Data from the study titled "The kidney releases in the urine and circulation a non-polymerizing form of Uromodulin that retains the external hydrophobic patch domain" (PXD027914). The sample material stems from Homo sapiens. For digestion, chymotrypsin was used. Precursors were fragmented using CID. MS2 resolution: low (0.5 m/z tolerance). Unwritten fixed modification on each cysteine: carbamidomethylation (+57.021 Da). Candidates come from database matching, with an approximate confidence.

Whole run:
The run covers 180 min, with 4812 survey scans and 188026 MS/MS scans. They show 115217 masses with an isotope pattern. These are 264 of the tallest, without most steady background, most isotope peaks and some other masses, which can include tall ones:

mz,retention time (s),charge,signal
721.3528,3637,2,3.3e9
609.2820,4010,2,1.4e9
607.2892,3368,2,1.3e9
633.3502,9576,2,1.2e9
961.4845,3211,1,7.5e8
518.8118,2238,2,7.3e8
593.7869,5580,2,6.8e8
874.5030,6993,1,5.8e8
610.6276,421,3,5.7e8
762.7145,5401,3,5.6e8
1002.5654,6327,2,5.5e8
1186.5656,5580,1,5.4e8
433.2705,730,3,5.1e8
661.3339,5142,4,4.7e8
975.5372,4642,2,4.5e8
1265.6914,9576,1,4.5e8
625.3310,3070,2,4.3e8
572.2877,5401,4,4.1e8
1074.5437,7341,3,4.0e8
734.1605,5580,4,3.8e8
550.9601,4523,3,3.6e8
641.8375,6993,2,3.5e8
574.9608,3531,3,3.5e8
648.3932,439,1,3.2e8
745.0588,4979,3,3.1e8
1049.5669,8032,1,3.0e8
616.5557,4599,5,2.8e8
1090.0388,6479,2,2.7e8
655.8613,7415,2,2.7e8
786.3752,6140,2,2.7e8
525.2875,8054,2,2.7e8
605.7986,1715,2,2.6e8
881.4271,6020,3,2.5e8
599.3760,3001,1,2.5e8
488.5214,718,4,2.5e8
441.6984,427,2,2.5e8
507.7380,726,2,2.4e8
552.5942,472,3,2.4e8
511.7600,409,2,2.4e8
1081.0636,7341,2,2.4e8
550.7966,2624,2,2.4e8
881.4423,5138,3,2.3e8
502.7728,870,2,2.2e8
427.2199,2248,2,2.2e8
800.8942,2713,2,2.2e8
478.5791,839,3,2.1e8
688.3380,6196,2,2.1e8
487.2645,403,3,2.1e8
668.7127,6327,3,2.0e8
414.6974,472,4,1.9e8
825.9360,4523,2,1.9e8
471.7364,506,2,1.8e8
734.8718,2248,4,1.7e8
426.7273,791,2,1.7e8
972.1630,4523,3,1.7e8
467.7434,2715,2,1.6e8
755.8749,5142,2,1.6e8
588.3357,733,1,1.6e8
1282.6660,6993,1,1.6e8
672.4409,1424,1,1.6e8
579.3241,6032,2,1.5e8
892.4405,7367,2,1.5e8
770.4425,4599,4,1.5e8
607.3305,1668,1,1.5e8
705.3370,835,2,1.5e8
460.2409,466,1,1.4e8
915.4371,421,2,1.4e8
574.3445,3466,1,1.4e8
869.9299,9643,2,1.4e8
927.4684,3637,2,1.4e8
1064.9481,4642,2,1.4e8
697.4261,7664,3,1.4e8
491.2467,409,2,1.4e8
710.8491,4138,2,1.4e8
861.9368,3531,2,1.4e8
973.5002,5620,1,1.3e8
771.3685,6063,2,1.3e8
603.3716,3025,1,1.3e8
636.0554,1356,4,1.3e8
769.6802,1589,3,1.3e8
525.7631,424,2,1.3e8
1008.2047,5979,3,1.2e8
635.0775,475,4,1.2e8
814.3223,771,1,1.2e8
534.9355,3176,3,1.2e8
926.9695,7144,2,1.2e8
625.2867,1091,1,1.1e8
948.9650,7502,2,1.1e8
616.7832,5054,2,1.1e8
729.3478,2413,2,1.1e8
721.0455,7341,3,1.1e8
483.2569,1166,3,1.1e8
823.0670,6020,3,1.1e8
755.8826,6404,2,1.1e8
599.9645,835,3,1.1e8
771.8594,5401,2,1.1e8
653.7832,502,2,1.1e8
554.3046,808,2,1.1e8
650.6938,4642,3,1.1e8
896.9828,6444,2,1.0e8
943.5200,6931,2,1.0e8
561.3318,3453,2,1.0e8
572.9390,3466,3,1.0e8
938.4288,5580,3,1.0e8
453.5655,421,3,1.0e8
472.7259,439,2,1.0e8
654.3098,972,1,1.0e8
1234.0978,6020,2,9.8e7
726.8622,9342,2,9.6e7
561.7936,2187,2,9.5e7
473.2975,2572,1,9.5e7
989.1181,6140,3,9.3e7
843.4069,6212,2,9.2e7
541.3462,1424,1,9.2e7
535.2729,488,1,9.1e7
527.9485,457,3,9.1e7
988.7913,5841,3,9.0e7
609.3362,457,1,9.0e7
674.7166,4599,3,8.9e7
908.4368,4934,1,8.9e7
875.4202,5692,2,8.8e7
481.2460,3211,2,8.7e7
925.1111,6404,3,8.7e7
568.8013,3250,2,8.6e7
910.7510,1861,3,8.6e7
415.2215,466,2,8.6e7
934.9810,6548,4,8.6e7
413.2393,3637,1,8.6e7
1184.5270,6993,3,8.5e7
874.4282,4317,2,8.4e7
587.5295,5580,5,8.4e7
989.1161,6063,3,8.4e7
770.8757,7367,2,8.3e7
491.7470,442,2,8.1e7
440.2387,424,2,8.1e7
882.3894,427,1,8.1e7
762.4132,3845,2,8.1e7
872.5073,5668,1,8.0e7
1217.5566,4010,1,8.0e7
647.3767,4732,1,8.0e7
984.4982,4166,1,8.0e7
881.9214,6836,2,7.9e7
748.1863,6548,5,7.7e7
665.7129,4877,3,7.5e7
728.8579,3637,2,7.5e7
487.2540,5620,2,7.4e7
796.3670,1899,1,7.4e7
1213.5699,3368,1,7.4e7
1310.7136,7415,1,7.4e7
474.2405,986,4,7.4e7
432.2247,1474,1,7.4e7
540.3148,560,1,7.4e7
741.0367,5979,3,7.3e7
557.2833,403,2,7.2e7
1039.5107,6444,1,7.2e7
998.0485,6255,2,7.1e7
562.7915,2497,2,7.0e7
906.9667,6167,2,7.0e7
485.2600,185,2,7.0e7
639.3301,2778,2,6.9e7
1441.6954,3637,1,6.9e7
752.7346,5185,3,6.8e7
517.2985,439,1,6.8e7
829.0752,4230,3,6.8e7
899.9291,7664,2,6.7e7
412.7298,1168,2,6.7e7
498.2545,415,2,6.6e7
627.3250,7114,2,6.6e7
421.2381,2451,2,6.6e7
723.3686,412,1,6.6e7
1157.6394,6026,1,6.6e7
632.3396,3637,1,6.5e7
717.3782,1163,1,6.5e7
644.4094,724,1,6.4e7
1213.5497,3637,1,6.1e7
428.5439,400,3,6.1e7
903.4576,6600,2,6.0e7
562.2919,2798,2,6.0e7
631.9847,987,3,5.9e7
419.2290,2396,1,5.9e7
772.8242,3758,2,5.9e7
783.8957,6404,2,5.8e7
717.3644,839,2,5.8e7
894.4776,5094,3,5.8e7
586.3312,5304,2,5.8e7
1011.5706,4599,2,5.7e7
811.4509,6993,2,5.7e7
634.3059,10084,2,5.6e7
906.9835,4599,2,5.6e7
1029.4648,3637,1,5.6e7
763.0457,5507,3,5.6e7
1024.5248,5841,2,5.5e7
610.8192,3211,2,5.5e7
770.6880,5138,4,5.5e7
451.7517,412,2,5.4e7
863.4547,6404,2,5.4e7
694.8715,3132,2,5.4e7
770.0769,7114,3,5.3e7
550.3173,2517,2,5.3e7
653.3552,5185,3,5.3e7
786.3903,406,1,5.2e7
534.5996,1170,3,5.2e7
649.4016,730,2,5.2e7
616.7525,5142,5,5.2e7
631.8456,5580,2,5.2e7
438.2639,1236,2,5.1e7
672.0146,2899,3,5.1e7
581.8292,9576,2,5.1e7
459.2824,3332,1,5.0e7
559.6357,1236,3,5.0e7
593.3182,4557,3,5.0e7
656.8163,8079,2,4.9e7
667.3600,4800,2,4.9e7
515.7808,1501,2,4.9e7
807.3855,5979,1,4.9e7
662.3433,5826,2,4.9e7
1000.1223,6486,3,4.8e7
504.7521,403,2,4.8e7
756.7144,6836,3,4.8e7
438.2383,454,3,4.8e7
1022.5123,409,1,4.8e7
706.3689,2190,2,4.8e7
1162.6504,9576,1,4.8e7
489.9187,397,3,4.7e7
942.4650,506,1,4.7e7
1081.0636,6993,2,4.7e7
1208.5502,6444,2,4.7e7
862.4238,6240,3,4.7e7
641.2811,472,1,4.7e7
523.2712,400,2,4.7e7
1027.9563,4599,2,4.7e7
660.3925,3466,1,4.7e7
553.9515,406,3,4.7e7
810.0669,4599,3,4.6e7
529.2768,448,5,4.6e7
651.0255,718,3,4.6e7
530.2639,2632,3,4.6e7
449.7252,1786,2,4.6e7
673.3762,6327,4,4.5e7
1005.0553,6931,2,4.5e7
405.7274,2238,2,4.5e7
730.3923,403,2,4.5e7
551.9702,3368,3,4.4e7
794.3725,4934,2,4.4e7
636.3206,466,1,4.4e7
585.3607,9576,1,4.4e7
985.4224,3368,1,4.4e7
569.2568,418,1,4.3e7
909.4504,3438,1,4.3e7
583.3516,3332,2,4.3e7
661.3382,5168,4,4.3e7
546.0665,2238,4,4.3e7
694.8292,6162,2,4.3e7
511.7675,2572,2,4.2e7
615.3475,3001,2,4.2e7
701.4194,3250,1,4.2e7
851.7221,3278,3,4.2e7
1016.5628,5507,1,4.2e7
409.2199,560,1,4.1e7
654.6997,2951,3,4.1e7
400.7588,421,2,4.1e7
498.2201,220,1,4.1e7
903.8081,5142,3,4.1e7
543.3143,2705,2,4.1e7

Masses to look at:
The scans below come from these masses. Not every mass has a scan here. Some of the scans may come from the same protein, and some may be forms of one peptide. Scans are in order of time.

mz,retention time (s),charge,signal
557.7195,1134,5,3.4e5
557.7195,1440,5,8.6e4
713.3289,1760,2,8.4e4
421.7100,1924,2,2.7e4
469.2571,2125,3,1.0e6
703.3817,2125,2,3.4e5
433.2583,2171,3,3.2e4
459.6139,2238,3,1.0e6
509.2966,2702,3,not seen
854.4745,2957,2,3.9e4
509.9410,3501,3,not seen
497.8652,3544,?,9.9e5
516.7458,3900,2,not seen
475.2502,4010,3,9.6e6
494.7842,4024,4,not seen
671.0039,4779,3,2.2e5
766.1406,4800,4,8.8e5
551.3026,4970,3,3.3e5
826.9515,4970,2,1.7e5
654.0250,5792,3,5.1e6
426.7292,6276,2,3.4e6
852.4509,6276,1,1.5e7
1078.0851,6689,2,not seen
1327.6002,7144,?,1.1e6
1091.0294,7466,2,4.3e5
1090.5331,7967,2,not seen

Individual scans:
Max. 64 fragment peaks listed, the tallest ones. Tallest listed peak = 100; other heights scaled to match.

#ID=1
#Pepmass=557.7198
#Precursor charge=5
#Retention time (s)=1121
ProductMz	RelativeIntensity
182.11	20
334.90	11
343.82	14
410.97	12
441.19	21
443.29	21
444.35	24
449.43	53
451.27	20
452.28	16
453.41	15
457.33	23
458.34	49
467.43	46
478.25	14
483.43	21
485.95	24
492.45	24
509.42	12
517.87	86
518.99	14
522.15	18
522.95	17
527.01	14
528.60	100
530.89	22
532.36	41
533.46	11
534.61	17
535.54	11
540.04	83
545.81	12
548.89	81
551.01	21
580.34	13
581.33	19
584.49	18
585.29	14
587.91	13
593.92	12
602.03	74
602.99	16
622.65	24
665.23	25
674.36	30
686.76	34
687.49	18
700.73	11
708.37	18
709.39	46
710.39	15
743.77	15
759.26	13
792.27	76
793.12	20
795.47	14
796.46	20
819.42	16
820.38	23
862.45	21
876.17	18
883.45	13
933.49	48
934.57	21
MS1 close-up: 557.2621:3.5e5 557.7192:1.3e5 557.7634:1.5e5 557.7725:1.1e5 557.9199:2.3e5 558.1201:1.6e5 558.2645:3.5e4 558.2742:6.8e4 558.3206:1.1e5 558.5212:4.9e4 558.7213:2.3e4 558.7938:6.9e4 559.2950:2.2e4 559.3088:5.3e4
Putative IDs:
1) KCRVNSAAFPAPIEKTISKTKGRPK - 99%
Annotated peaks: 528.60 y14³⁺ | 517.87 b9²⁺ | 792.27 y14²⁺ | 602.03 b11²⁺ | 458.34 y12³⁺ | 933.49 b17-H2O²⁺ | 686.76 y12²⁺ or y6 | 444.35 b8²⁺ | 457.33 y4 | 876.17 y16²⁺ | 743.77 y13²⁺ | 343.82 y6²⁺

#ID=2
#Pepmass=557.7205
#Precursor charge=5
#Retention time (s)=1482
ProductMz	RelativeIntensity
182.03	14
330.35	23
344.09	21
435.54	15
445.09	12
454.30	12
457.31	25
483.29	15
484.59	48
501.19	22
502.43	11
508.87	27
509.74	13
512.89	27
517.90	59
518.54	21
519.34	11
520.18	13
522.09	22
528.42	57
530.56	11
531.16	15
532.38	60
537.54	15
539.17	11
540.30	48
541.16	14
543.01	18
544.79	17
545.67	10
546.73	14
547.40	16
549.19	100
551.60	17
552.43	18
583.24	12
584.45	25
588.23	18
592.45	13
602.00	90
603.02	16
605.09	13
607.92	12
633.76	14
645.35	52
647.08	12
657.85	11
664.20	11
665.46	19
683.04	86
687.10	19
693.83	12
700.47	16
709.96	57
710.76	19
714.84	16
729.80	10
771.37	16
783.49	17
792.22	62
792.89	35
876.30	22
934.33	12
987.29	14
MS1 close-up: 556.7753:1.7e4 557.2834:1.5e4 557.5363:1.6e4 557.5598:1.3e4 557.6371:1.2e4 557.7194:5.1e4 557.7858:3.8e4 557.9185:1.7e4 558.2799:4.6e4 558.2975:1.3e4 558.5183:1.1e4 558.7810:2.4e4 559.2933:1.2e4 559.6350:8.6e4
Same precursor as scan 1, but 6 min later. Recurring here: that scan's b9²⁺, b11²⁺, y4, y14²⁺, y14³⁺ and y16²⁺.
Putative IDs:
1) KCRVNSAAFPAPIEKTISKTKGRPK - 90%
Annotated peaks: 602.00 b11²⁺ | 792.22 y14²⁺ | 517.90 b9²⁺ | 528.42 y14³⁺ | 709.96 y20³⁺ | 457.31 y4 | 876.30 y16²⁺ | 687.10 y12²⁺ | 771.37 b14²⁺ | 445.09 b3

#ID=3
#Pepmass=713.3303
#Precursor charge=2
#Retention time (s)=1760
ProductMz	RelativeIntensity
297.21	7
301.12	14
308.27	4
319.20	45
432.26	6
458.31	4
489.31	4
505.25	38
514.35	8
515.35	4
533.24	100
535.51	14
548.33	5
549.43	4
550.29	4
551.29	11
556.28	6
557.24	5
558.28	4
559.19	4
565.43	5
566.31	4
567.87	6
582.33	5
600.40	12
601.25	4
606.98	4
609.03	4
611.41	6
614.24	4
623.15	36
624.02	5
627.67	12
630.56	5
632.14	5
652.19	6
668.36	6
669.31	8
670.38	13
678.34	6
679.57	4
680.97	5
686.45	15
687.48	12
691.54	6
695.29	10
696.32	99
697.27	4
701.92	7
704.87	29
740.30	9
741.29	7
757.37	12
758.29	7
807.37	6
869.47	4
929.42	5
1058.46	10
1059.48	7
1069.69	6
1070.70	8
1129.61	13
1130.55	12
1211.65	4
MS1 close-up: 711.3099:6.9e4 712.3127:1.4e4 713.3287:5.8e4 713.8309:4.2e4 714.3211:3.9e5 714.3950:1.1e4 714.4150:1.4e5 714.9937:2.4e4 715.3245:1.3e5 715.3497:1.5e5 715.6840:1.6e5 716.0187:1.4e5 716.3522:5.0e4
Putative IDs:
1) TISRVEAGDEADY - 99%
Annotated peaks: 623.15 b12²⁺ | 686.45 b6 | 1129.61 b11 | 757.37 b7 | 1058.46 b10 | 740.30 y7 | 1059.48 b10+i | 297.21 y2 | 758.29 b7+i | 668.36 b6-H2O | 929.42 b9 | 869.47 y8 | 1211.65 y11 | 458.31 b4

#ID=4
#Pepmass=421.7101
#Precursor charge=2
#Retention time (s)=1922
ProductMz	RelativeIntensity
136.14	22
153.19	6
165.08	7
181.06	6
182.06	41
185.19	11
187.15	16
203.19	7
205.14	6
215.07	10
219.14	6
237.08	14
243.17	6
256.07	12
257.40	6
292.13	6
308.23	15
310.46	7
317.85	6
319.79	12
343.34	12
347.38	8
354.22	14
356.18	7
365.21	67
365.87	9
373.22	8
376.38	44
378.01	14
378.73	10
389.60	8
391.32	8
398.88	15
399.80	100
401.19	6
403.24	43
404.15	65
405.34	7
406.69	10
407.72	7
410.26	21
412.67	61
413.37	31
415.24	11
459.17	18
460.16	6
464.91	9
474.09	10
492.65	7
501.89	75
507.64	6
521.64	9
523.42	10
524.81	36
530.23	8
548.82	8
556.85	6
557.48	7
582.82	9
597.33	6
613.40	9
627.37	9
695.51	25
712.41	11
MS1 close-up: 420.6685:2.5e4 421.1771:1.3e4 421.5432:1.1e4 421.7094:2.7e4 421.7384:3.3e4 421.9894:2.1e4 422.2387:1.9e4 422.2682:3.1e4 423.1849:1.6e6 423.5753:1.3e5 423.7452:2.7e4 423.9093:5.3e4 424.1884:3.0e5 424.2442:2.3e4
Putative IDs: unidentified

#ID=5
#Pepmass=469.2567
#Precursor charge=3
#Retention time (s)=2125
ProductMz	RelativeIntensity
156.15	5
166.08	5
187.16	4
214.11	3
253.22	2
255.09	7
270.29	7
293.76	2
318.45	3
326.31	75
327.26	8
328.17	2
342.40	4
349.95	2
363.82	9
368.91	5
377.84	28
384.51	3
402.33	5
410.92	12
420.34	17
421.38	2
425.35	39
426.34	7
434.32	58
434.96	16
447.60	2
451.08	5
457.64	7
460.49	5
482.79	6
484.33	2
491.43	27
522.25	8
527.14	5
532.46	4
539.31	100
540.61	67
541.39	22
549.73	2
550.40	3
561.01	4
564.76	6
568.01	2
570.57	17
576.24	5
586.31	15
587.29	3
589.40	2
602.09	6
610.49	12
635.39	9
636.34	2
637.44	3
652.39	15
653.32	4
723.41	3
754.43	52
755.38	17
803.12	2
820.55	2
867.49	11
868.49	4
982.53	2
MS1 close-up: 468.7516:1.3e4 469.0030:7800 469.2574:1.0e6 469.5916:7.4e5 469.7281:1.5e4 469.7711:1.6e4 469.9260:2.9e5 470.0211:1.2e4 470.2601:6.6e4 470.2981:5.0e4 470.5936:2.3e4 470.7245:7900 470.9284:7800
Putative IDs:
1) DAVRGSPAINVAVH - 99%
Annotated peaks: 539.31 y5 | 326.31 y3 | 540.61 b11²⁺ | 434.32 b9²⁺ | 754.43 b8 | 425.35 y4 | 377.84 b8²⁺ | 491.43 b10²⁺ | 755.38 b8+i | 652.39 y6 | 586.31 b6 | 410.92 y8²⁺ | 610.49 y12²⁺ | 867.49 b9 | 635.39 y6-NH3 | 522.25 y5-NH3 | 426.34 y4+i | 255.09 y2 | 156.15 y1 | 561.01 y11²⁺ | 868.49 b9+i | 187.16 b2 | 653.32 y6+i | 723.41 y7 | 587.29 b6+i | 636.34 y6-NH3+i | 820.55 y8

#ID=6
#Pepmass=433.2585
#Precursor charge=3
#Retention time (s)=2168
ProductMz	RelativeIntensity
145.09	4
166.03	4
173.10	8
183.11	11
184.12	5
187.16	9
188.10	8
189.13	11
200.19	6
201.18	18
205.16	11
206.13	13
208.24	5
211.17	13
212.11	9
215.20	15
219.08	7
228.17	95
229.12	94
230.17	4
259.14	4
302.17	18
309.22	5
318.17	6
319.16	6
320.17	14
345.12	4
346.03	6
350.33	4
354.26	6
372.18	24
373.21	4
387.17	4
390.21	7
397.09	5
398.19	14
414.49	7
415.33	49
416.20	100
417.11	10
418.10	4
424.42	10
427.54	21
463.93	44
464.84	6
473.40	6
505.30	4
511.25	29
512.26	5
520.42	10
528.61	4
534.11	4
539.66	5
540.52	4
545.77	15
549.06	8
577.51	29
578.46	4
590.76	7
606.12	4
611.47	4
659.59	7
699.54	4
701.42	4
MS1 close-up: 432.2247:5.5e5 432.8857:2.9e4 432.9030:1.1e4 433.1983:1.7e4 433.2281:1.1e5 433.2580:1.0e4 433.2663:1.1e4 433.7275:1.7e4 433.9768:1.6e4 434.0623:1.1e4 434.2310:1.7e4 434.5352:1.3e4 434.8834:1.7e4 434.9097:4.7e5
Putative IDs:
1) SGGGLVKPGGSLRL - 99%
Annotated peaks: 463.93 y9²⁺ | 577.51 y12²⁺ | 372.18 b5 | 427.54 precursor-H2O³⁺ | 201.18 y3²⁺ | 520.42 y10²⁺ | 549.06 y11²⁺ | 373.21 b5+i | 259.14 b4 | 145.09 b2 | 350.33 y7²⁺ | 699.54 y7

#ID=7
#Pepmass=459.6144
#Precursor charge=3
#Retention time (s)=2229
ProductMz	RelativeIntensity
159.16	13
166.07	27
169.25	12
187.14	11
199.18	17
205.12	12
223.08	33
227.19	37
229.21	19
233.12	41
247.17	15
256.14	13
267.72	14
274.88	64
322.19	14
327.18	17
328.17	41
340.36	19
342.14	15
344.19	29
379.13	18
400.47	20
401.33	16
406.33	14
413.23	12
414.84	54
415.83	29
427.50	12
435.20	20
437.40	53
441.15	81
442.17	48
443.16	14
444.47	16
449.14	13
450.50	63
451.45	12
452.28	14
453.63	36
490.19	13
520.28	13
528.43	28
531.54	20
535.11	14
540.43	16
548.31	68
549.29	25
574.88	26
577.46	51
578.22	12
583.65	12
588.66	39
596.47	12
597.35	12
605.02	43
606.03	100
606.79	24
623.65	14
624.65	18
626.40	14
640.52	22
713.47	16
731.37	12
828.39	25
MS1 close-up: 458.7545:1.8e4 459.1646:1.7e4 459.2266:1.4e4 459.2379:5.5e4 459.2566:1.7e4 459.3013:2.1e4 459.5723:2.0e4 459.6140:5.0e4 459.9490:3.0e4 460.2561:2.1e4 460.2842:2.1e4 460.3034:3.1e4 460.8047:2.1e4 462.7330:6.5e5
Putative IDs:
1) LAHKKLHIRNF - 90%
Annotated peaks: 414.84 b7²⁺ | 453.63 precursor-H2O³⁺ | 528.43 y8²⁺ | 166.07 y1 | 828.39 b7 | 400.47 y6²⁺ | 322.19 b3

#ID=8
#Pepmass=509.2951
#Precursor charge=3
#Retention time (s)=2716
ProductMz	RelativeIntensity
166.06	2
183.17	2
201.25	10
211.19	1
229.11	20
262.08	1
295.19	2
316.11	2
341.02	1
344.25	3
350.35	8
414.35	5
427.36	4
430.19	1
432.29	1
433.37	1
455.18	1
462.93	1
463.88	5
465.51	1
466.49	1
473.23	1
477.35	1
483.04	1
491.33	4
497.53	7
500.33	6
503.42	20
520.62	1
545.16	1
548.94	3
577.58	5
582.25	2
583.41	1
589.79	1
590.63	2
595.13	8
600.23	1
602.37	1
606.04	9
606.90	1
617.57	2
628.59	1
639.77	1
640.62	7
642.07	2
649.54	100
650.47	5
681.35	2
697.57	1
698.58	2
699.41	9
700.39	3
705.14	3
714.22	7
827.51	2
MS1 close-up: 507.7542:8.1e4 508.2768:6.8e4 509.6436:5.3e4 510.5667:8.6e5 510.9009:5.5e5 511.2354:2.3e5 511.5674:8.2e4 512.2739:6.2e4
Relative to scan 6, the neutral mass is about 228.11 Da heavier. Shared peaks include that scan's y9²⁺, y11²⁺ and y12²⁺.
Putative IDs:
1) VESGGGLVKPGGSLRL - 99%
Annotated peaks: 649.54 y14²⁺ | 229.11 b2 | 503.42 precursor-H2O³⁺ | 201.25 y3²⁺ or a2 | 699.41 y7 or b8 | 606.04 y13²⁺ | 714.22 y15²⁺ | 463.88 y9²⁺ | 577.58 y12²⁺ | 491.33 b11²⁺ | 548.94 y11²⁺ | 316.11 b3

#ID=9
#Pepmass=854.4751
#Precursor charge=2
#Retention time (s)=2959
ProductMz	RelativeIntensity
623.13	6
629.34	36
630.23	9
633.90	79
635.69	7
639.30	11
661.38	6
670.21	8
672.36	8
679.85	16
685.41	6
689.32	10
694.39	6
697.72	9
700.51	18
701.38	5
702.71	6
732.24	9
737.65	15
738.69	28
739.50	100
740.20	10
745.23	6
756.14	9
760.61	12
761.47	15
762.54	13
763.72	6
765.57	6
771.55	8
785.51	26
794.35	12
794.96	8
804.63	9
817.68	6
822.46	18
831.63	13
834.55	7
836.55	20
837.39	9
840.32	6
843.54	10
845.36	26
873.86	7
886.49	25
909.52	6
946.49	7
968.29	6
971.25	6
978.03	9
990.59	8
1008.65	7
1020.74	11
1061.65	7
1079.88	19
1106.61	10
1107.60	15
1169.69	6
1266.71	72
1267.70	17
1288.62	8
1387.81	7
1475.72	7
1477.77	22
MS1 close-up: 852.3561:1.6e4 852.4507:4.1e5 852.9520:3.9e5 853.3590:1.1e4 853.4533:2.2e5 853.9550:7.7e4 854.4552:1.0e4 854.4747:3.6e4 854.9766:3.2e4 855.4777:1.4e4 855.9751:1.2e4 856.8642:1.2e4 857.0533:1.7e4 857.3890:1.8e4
Putative IDs:
1) VLTQPPSVSVAPGQTAR - 99%
Annotated peaks: 739.50 y15-H2O²⁺ | 633.90 y13²⁺ | 1266.71 y13 | 629.34 y6 | 845.36 precursor-H2O²⁺ | 886.49 y9 | 1477.77 y15-H2O | 700.51 y7 | 822.46 b8 | 1267.70 y13+i | 630.23 y6+i | 990.59 b10-H2O | 1008.65 b10 | 1061.65 b11-H2O | 909.52 b9 | 1169.69 y12 | 701.38 y7+i

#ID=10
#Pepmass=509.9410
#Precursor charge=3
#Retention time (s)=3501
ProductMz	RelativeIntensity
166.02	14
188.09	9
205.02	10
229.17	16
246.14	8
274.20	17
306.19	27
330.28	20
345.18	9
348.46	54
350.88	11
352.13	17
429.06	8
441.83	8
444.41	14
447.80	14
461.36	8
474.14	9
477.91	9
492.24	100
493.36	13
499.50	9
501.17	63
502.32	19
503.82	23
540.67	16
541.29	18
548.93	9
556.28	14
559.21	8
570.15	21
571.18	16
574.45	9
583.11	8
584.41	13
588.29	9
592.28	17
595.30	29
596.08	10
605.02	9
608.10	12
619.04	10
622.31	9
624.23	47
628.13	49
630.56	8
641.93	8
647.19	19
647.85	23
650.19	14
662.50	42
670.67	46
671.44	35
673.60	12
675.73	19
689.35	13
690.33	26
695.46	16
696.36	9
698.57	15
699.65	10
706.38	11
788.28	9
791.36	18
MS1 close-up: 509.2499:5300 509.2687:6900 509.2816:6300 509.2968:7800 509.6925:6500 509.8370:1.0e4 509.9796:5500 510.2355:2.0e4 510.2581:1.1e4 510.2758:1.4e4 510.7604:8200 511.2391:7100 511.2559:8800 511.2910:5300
Putative IDs:
1) SWIRQAPGKGLEW - 99%
Annotated peaks: 628.13 y11²⁺ | 662.50 b12²⁺ | 541.29 b10²⁺ | 274.20 b2 | 689.35 y6 | 205.02 y1 | 345.18 y6²⁺ | 246.14 a2

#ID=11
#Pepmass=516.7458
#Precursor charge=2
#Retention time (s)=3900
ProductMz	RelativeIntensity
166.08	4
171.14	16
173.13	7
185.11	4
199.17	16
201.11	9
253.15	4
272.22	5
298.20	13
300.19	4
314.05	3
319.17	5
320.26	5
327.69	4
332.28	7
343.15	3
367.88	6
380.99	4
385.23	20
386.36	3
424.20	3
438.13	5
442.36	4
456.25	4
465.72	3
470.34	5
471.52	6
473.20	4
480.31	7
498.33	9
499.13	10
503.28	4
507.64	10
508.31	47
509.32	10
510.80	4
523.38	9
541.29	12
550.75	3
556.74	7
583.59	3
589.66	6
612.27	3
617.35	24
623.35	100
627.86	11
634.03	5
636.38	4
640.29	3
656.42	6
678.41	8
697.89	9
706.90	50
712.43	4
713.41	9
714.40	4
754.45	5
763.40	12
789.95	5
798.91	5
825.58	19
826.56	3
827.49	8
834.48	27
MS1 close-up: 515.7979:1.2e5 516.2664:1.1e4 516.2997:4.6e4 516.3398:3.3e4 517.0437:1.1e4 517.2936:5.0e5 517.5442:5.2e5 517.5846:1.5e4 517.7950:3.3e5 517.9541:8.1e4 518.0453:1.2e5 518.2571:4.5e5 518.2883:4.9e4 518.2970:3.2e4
Putative IDs: no confident match

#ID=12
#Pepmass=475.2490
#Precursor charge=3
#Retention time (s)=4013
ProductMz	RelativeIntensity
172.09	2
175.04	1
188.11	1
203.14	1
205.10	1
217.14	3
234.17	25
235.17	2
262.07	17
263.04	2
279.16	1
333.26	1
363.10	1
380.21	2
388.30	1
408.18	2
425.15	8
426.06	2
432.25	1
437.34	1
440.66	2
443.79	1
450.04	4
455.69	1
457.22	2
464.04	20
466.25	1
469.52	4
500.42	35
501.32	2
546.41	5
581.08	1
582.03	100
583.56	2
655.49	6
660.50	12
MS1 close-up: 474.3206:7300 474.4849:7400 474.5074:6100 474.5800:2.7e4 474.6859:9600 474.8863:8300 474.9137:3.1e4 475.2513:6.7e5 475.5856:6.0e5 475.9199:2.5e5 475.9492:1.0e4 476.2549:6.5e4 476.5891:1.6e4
Putative IDs:
1) NFYPKDINVKW - 99%
Annotated peaks: 582.03 y9²⁺ | 500.42 y8²⁺ | 234.17 a2 | 262.07 b2 | 425.15 b3 | 655.49 y10²⁺ | 469.52 precursor-H2O³⁺ | 426.06 b3+i | 408.18 b3-NH3

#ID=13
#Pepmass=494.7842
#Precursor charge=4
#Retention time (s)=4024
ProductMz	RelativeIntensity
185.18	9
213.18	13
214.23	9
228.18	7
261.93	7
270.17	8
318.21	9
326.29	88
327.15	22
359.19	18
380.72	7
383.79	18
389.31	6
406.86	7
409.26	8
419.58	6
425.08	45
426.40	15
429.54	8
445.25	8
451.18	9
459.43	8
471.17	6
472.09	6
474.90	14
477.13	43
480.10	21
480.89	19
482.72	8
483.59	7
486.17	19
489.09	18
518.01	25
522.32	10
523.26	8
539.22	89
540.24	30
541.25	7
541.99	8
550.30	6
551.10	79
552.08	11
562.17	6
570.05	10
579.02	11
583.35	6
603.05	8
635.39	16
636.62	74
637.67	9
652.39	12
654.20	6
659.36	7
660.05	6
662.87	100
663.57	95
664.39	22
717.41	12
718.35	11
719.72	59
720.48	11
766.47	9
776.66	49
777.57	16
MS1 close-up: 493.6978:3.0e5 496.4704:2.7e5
Against scan 5, the neutral mass is about 570.36 Da heavier. Recurring here: scan 5's y3, y4, y5 and y6. Moved by the same mass, divided by the ion's charge: that scan's b8²⁺ to 662.87 (b13²⁺ here), b9²⁺ to 719.72 (b14²⁺ here), b10²⁺ to 776.66 (b15²⁺ here).
Putative IDs:
1) MVKVLDAVRGSPAINVAVH - 90%
Annotated peaks: 662.87 b13²⁺ | 539.22 y5 | 326.29 y3 | 551.10 b16³⁺ | 719.72 b14²⁺ | 776.66 b15²⁺ | 425.08 y4 | 540.24 y5+i | 359.19 b3 | 213.18 y4²⁺ or b2-H2O | 652.39 y6 | 579.02 b11²⁺ | 482.72 y10²⁺ | 270.17 y5²⁺

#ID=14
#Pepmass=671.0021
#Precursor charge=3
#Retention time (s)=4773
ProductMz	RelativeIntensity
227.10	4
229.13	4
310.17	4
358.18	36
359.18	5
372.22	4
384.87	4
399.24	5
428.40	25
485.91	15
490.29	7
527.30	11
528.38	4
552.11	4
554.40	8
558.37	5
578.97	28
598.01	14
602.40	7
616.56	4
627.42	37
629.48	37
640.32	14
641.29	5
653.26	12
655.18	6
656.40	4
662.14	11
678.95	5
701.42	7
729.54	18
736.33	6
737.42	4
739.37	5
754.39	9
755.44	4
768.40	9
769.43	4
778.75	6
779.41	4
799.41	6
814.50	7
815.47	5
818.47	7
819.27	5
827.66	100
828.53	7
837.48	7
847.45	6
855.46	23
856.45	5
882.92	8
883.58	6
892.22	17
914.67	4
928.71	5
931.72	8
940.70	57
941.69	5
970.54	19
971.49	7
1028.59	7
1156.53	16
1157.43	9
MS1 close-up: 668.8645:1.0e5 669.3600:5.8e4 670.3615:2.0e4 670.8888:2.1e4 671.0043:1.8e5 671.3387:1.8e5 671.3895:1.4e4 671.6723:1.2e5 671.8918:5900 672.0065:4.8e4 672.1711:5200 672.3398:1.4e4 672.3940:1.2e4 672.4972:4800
Putative IDs: no confident match

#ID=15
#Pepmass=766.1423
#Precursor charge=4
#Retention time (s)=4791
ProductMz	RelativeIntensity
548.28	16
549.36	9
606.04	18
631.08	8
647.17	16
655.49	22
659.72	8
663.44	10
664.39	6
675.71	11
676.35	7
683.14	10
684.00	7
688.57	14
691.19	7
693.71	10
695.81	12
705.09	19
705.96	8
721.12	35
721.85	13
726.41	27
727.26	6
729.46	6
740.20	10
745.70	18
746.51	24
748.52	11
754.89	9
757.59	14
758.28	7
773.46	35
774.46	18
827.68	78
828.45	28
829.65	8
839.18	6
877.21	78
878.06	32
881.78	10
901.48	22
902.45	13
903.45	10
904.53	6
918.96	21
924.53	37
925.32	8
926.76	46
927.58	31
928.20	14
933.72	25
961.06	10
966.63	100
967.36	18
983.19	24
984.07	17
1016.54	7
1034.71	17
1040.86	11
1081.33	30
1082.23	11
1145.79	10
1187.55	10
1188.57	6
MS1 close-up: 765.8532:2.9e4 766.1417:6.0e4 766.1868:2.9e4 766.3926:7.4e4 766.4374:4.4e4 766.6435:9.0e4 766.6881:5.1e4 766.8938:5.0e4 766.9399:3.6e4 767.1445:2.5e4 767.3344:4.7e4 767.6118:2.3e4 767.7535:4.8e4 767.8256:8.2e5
Putative IDs:
1) YQQKPGQAPVLVVYDDSDRPSGIPERF - 99%
Annotated peaks: 877.21 y15²⁺ | 827.68 y14²⁺ | 926.76 y16²⁺ | 924.53 y25³⁺ | 721.12 y19³⁺ or b19³⁺ | 1081.33 y19²⁺ | 983.19 y17²⁺ | 901.48 b8 or b16²⁺ | 655.49 b12²⁺ | 705.09 b13²⁺ | 606.04 b11²⁺ | 548.28 y4 or b4

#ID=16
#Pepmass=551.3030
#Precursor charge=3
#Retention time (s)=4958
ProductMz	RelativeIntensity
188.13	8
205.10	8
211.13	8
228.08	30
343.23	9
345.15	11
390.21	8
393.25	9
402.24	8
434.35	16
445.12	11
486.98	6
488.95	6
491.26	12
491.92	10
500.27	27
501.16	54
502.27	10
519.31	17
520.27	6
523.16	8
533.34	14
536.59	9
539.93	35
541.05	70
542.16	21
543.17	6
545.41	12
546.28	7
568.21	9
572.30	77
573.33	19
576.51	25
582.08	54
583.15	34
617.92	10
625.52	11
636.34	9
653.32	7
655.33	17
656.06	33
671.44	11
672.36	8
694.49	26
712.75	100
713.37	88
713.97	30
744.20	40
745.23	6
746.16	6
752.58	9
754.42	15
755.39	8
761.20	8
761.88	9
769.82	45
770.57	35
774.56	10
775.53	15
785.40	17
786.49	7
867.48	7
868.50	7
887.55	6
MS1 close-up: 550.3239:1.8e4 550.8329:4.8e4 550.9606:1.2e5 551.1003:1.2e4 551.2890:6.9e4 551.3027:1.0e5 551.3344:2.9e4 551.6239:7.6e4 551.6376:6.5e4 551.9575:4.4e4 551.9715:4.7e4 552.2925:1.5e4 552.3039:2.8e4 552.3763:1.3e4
Relative to scan 5, this peptide measures about 246.14 Da heavier. The peaks in common include scan 5's b8, b9, b9²⁺, b10²⁺ and b11²⁺. Moved by the same mass: scan 5's y1 to 402.24 (y3 here), y2 to 501.16 (y4 here), y3 to 572.30 (y5 here), y4 to 671.44 (y6 here), y5 to 785.40 (y7 here).
Putative IDs:
1) DAVRGSPAINVAVHVF - 99%
Annotated peaks: 572.30 y5 | 541.05 b11²⁺ | 501.16 y4 | 744.20 b15²⁺ | 694.49 b14²⁺ | 576.51 b12²⁺ | 573.33 y5+i | 785.40 y7 | 434.35 b9²⁺ | 754.42 b8 | 545.41 precursor-H2O³⁺ | 491.26 b10²⁺ | 671.44 y6 | 502.27 y4+i | 393.25 y7²⁺ | 402.24 y3 | 755.39 b8+i | 867.48 b9 | 653.32 y6-H2O | 786.49 y7+i

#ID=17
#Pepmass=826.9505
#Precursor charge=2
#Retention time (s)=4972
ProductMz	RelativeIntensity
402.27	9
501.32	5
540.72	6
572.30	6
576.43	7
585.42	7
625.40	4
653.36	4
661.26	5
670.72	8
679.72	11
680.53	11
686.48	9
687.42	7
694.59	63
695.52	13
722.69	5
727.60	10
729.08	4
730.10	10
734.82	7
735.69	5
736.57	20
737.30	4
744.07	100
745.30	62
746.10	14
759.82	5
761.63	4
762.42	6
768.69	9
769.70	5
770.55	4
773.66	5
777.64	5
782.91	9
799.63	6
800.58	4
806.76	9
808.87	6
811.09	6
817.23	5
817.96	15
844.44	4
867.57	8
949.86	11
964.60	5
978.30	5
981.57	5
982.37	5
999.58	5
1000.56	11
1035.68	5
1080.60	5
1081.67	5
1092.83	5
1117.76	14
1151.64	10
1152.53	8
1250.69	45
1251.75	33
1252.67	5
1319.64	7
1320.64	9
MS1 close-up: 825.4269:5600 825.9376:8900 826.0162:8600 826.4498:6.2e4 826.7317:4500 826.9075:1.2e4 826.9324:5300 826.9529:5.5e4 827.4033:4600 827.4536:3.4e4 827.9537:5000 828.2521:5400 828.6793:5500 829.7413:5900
Putative IDs:
1) DAVRGSPAINVAVHVF isolated at M+1 - 99%
Annotated peaks: 744.07 b15²⁺ | 694.59 b14²⁺ | 1250.69 b13 | 1251.75 b13+i | 736.57 b8-H2O | 1151.64 b12 | 402.27 y3 | 867.57 b9 | 1152.53 b12+i | 572.30 y5 | 981.57 b10 | 1080.60 b11 | 501.32 y4 | 964.60 b10-NH3 | 653.36 y6-H2O | 737.30 b8-NH3

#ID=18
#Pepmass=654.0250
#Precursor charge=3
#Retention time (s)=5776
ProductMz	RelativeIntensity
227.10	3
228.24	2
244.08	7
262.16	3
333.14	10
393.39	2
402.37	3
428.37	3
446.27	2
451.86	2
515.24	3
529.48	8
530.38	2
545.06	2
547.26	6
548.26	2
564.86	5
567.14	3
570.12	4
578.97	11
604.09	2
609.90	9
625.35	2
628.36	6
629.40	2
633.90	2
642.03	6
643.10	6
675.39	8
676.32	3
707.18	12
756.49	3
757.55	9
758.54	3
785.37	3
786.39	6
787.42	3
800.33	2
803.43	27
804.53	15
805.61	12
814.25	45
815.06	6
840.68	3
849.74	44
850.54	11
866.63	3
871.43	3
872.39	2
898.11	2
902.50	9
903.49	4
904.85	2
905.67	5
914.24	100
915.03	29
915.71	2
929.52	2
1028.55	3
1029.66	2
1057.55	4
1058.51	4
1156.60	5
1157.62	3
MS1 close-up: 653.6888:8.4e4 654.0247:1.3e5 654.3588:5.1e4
Putative IDs:
1) (ac)-YQGHM(ox)QVVGVTLKKKW - 85%
2) NM(ox)TAKQLKLLQKLDHY - 10%
Different peptides fit this precursor.
Annotated peaks for the leading candidate: 814.25 y14²⁺ | 803.43 b6 or y6 | 333.14 y2 | 902.50 b7 or y7 | 675.39 b5 | 676.32 b5+i

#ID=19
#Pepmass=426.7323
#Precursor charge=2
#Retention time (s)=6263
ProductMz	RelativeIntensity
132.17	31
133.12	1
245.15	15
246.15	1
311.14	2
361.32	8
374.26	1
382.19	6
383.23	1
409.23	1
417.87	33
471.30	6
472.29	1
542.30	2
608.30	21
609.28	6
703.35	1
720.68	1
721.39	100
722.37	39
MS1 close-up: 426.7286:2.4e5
Putative IDs:
1) FYAPELL - 90%
Annotated peaks: 721.39 b6 | 722.37 b6+i | 417.87 precursor-H2O²⁺ | 132.17 y1 | 608.30 b5 | 245.15 y2 | 609.28 b5+i | 382.19 b3 | 471.30 y4 | 311.14 b2 | 542.30 y5 | 703.35 b6-H2O | 472.29 y4+i | 374.26 y3 | 383.23 b3+i

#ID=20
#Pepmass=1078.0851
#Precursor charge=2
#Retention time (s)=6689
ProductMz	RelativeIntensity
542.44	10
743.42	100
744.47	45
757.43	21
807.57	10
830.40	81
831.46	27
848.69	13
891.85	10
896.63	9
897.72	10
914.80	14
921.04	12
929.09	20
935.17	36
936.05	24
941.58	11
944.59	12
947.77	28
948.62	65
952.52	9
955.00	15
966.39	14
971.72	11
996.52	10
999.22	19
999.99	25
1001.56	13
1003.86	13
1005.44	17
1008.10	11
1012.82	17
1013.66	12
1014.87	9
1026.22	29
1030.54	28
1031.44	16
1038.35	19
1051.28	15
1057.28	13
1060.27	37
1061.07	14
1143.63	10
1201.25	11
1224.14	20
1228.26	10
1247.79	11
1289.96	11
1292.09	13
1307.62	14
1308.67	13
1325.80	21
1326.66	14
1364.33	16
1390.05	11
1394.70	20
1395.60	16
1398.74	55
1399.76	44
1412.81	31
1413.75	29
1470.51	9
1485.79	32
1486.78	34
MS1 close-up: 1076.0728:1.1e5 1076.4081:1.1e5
Putative IDs: unassigned

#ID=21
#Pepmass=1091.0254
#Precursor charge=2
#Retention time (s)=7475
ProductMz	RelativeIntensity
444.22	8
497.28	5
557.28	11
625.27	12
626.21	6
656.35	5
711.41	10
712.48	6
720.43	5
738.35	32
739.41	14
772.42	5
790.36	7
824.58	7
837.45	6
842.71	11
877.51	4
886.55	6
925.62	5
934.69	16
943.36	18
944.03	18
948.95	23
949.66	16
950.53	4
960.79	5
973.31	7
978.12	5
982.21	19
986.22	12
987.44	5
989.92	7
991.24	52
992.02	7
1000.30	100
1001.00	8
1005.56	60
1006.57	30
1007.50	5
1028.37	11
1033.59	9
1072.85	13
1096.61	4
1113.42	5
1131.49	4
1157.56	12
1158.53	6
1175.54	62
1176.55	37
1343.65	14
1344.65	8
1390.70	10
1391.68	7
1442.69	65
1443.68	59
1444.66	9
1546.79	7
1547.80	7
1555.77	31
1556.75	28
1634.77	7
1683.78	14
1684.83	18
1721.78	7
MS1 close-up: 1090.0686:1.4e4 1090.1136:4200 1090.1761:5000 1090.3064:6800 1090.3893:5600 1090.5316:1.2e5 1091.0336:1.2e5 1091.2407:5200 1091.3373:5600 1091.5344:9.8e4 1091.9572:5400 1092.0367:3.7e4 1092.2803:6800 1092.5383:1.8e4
Putative IDs:
1) N(deam)SGSLSSGVHTFPAVLQ(deam)SDLY - 70%
2) N(deam)SGSLSSGVHTFPAVLQSDLY isolated at M+1 - 30%
A deamidated peptide is hard to tell from a heavier isotope of the unmodified one.
Annotated peaks for the leading candidate: 1442.69 b15 | 1175.54 b12 | 1443.68 b15+i | 1176.55 b12+i | 1555.77 b16 | 1006.57 y9 | 1556.75 b16+i | 1684.83 b17 | 944.03 b19²⁺ | 1343.65 b14 | 1157.56 b12-H2O | 1028.37 b11 | 1033.59 y20²⁺ | 1344.65 b14+i | 1721.78 y16 | 790.36 b9 | 1634.77 y15 | 989.92 y19²⁺ | 886.55 b18²⁺ | 497.28 y4 | 1007.50 y9+i | 772.42 b9-H2O

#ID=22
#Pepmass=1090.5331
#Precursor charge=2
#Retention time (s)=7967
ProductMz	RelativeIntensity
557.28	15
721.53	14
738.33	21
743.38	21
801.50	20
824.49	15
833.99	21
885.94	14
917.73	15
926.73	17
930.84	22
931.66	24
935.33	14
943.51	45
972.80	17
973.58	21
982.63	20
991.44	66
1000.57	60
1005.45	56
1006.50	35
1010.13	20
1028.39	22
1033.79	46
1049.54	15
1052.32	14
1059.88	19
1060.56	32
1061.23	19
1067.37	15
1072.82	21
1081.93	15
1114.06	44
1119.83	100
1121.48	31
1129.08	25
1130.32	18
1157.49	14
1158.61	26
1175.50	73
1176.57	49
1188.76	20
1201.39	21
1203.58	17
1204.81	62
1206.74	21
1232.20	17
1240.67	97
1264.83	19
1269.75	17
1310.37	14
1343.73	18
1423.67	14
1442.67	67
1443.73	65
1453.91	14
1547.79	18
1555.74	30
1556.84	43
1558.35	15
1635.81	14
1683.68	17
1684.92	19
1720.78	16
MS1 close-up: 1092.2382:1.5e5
Putative IDs:
1) N(deam)SGSLSSGVHTFPAVLQSDLY - 80%
Annotated peaks: 1175.50 b12 | 1442.67 b15 | 1443.73 b15+i | 1005.45 y9 | 1176.57 b12+i | 943.51 b19²⁺ | 1006.50 y9+i | 1555.74 b16 | 1028.39 b11 | 738.33 y6 | 1343.73 b14 | 1683.68 b17 | 1720.78 y16 | 917.73 y17²⁺ | 1157.49 b12-H2O | 885.94 b18²⁺

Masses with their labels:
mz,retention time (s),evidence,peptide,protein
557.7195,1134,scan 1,KCRVNSAAFPAPIEKTISKTKGRPK,-
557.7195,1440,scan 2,KCRVNSAAFPAPIEKTISKTKGRPK,-
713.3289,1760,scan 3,TISRVEAGDEADY,IGLV3-21
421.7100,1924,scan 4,unknown,-
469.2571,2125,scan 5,DAVRGSPAINVAVH,TTR
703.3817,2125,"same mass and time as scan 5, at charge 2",DAVRGSPAINVAVH,TTR
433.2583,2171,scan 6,SGGGLVKPGGSLRL,IGHV3-11 (or a close relative)
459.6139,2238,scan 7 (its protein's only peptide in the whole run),LAHKKLHIRNF,UTP20 (rests on one peptide)
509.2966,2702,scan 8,VESGGGLVKPGGSLRL,IGHV3-11 (or a close relative)
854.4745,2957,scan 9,VLTQPPSVSVAPGQTAR,IGLV3-21
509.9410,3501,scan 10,SWIRQAPGKGLEW,IGHV3-11 (or a close relative)
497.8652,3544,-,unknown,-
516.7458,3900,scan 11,unknown,-
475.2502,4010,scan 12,NFYPKDINVKW,-
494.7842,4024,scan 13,MVKVLDAVRGSPAINVAVH,TTR
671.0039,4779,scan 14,unknown,-
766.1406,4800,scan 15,YQQKPGQAPVLVVYDDSDRPSGIPERF,IGLV3-21
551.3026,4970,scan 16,DAVRGSPAINVAVHVF,TTR
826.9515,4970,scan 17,DAVRGSPAINVAVHVF isolated at M+1,TTR
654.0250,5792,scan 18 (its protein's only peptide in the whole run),(ac)-YQGHM(ox)QVVGVTLKKKW,PEX5L (rests on one peptide)
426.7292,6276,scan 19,FYAPELL,-
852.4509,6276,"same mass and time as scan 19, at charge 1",FYAPELL,-
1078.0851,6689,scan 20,unknown,-
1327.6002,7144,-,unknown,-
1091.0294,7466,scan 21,N(deam)SGSLSSGVHTFPAVLQ(deam)SDLY (uncertain),-
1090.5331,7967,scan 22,N(deam)SGSLSSGVHTFPAVLQSDLY (uncertain),-

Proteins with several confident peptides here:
- Scans 3, 9 and 15: 3 peptides of Immunoglobulin lambda variable 3-21 (IGLV3-21, P80748). These scans cover residues 22-38, 54-80 and 92-104 of its 117 residues.
- Scans 5, 13, 16 and 17: 3 peptides of Transthyretin (TTR, P02766). These scans cover residues 33-53 of its 147 residues.
- Scans 6, 8 and 10: 3 peptides of Immunoglobulin heavy variable 3-11 (IGHV3-11, P01762). These scans cover residues 24-39 and 54-66 of its 117 residues. Each could also come from a close relative.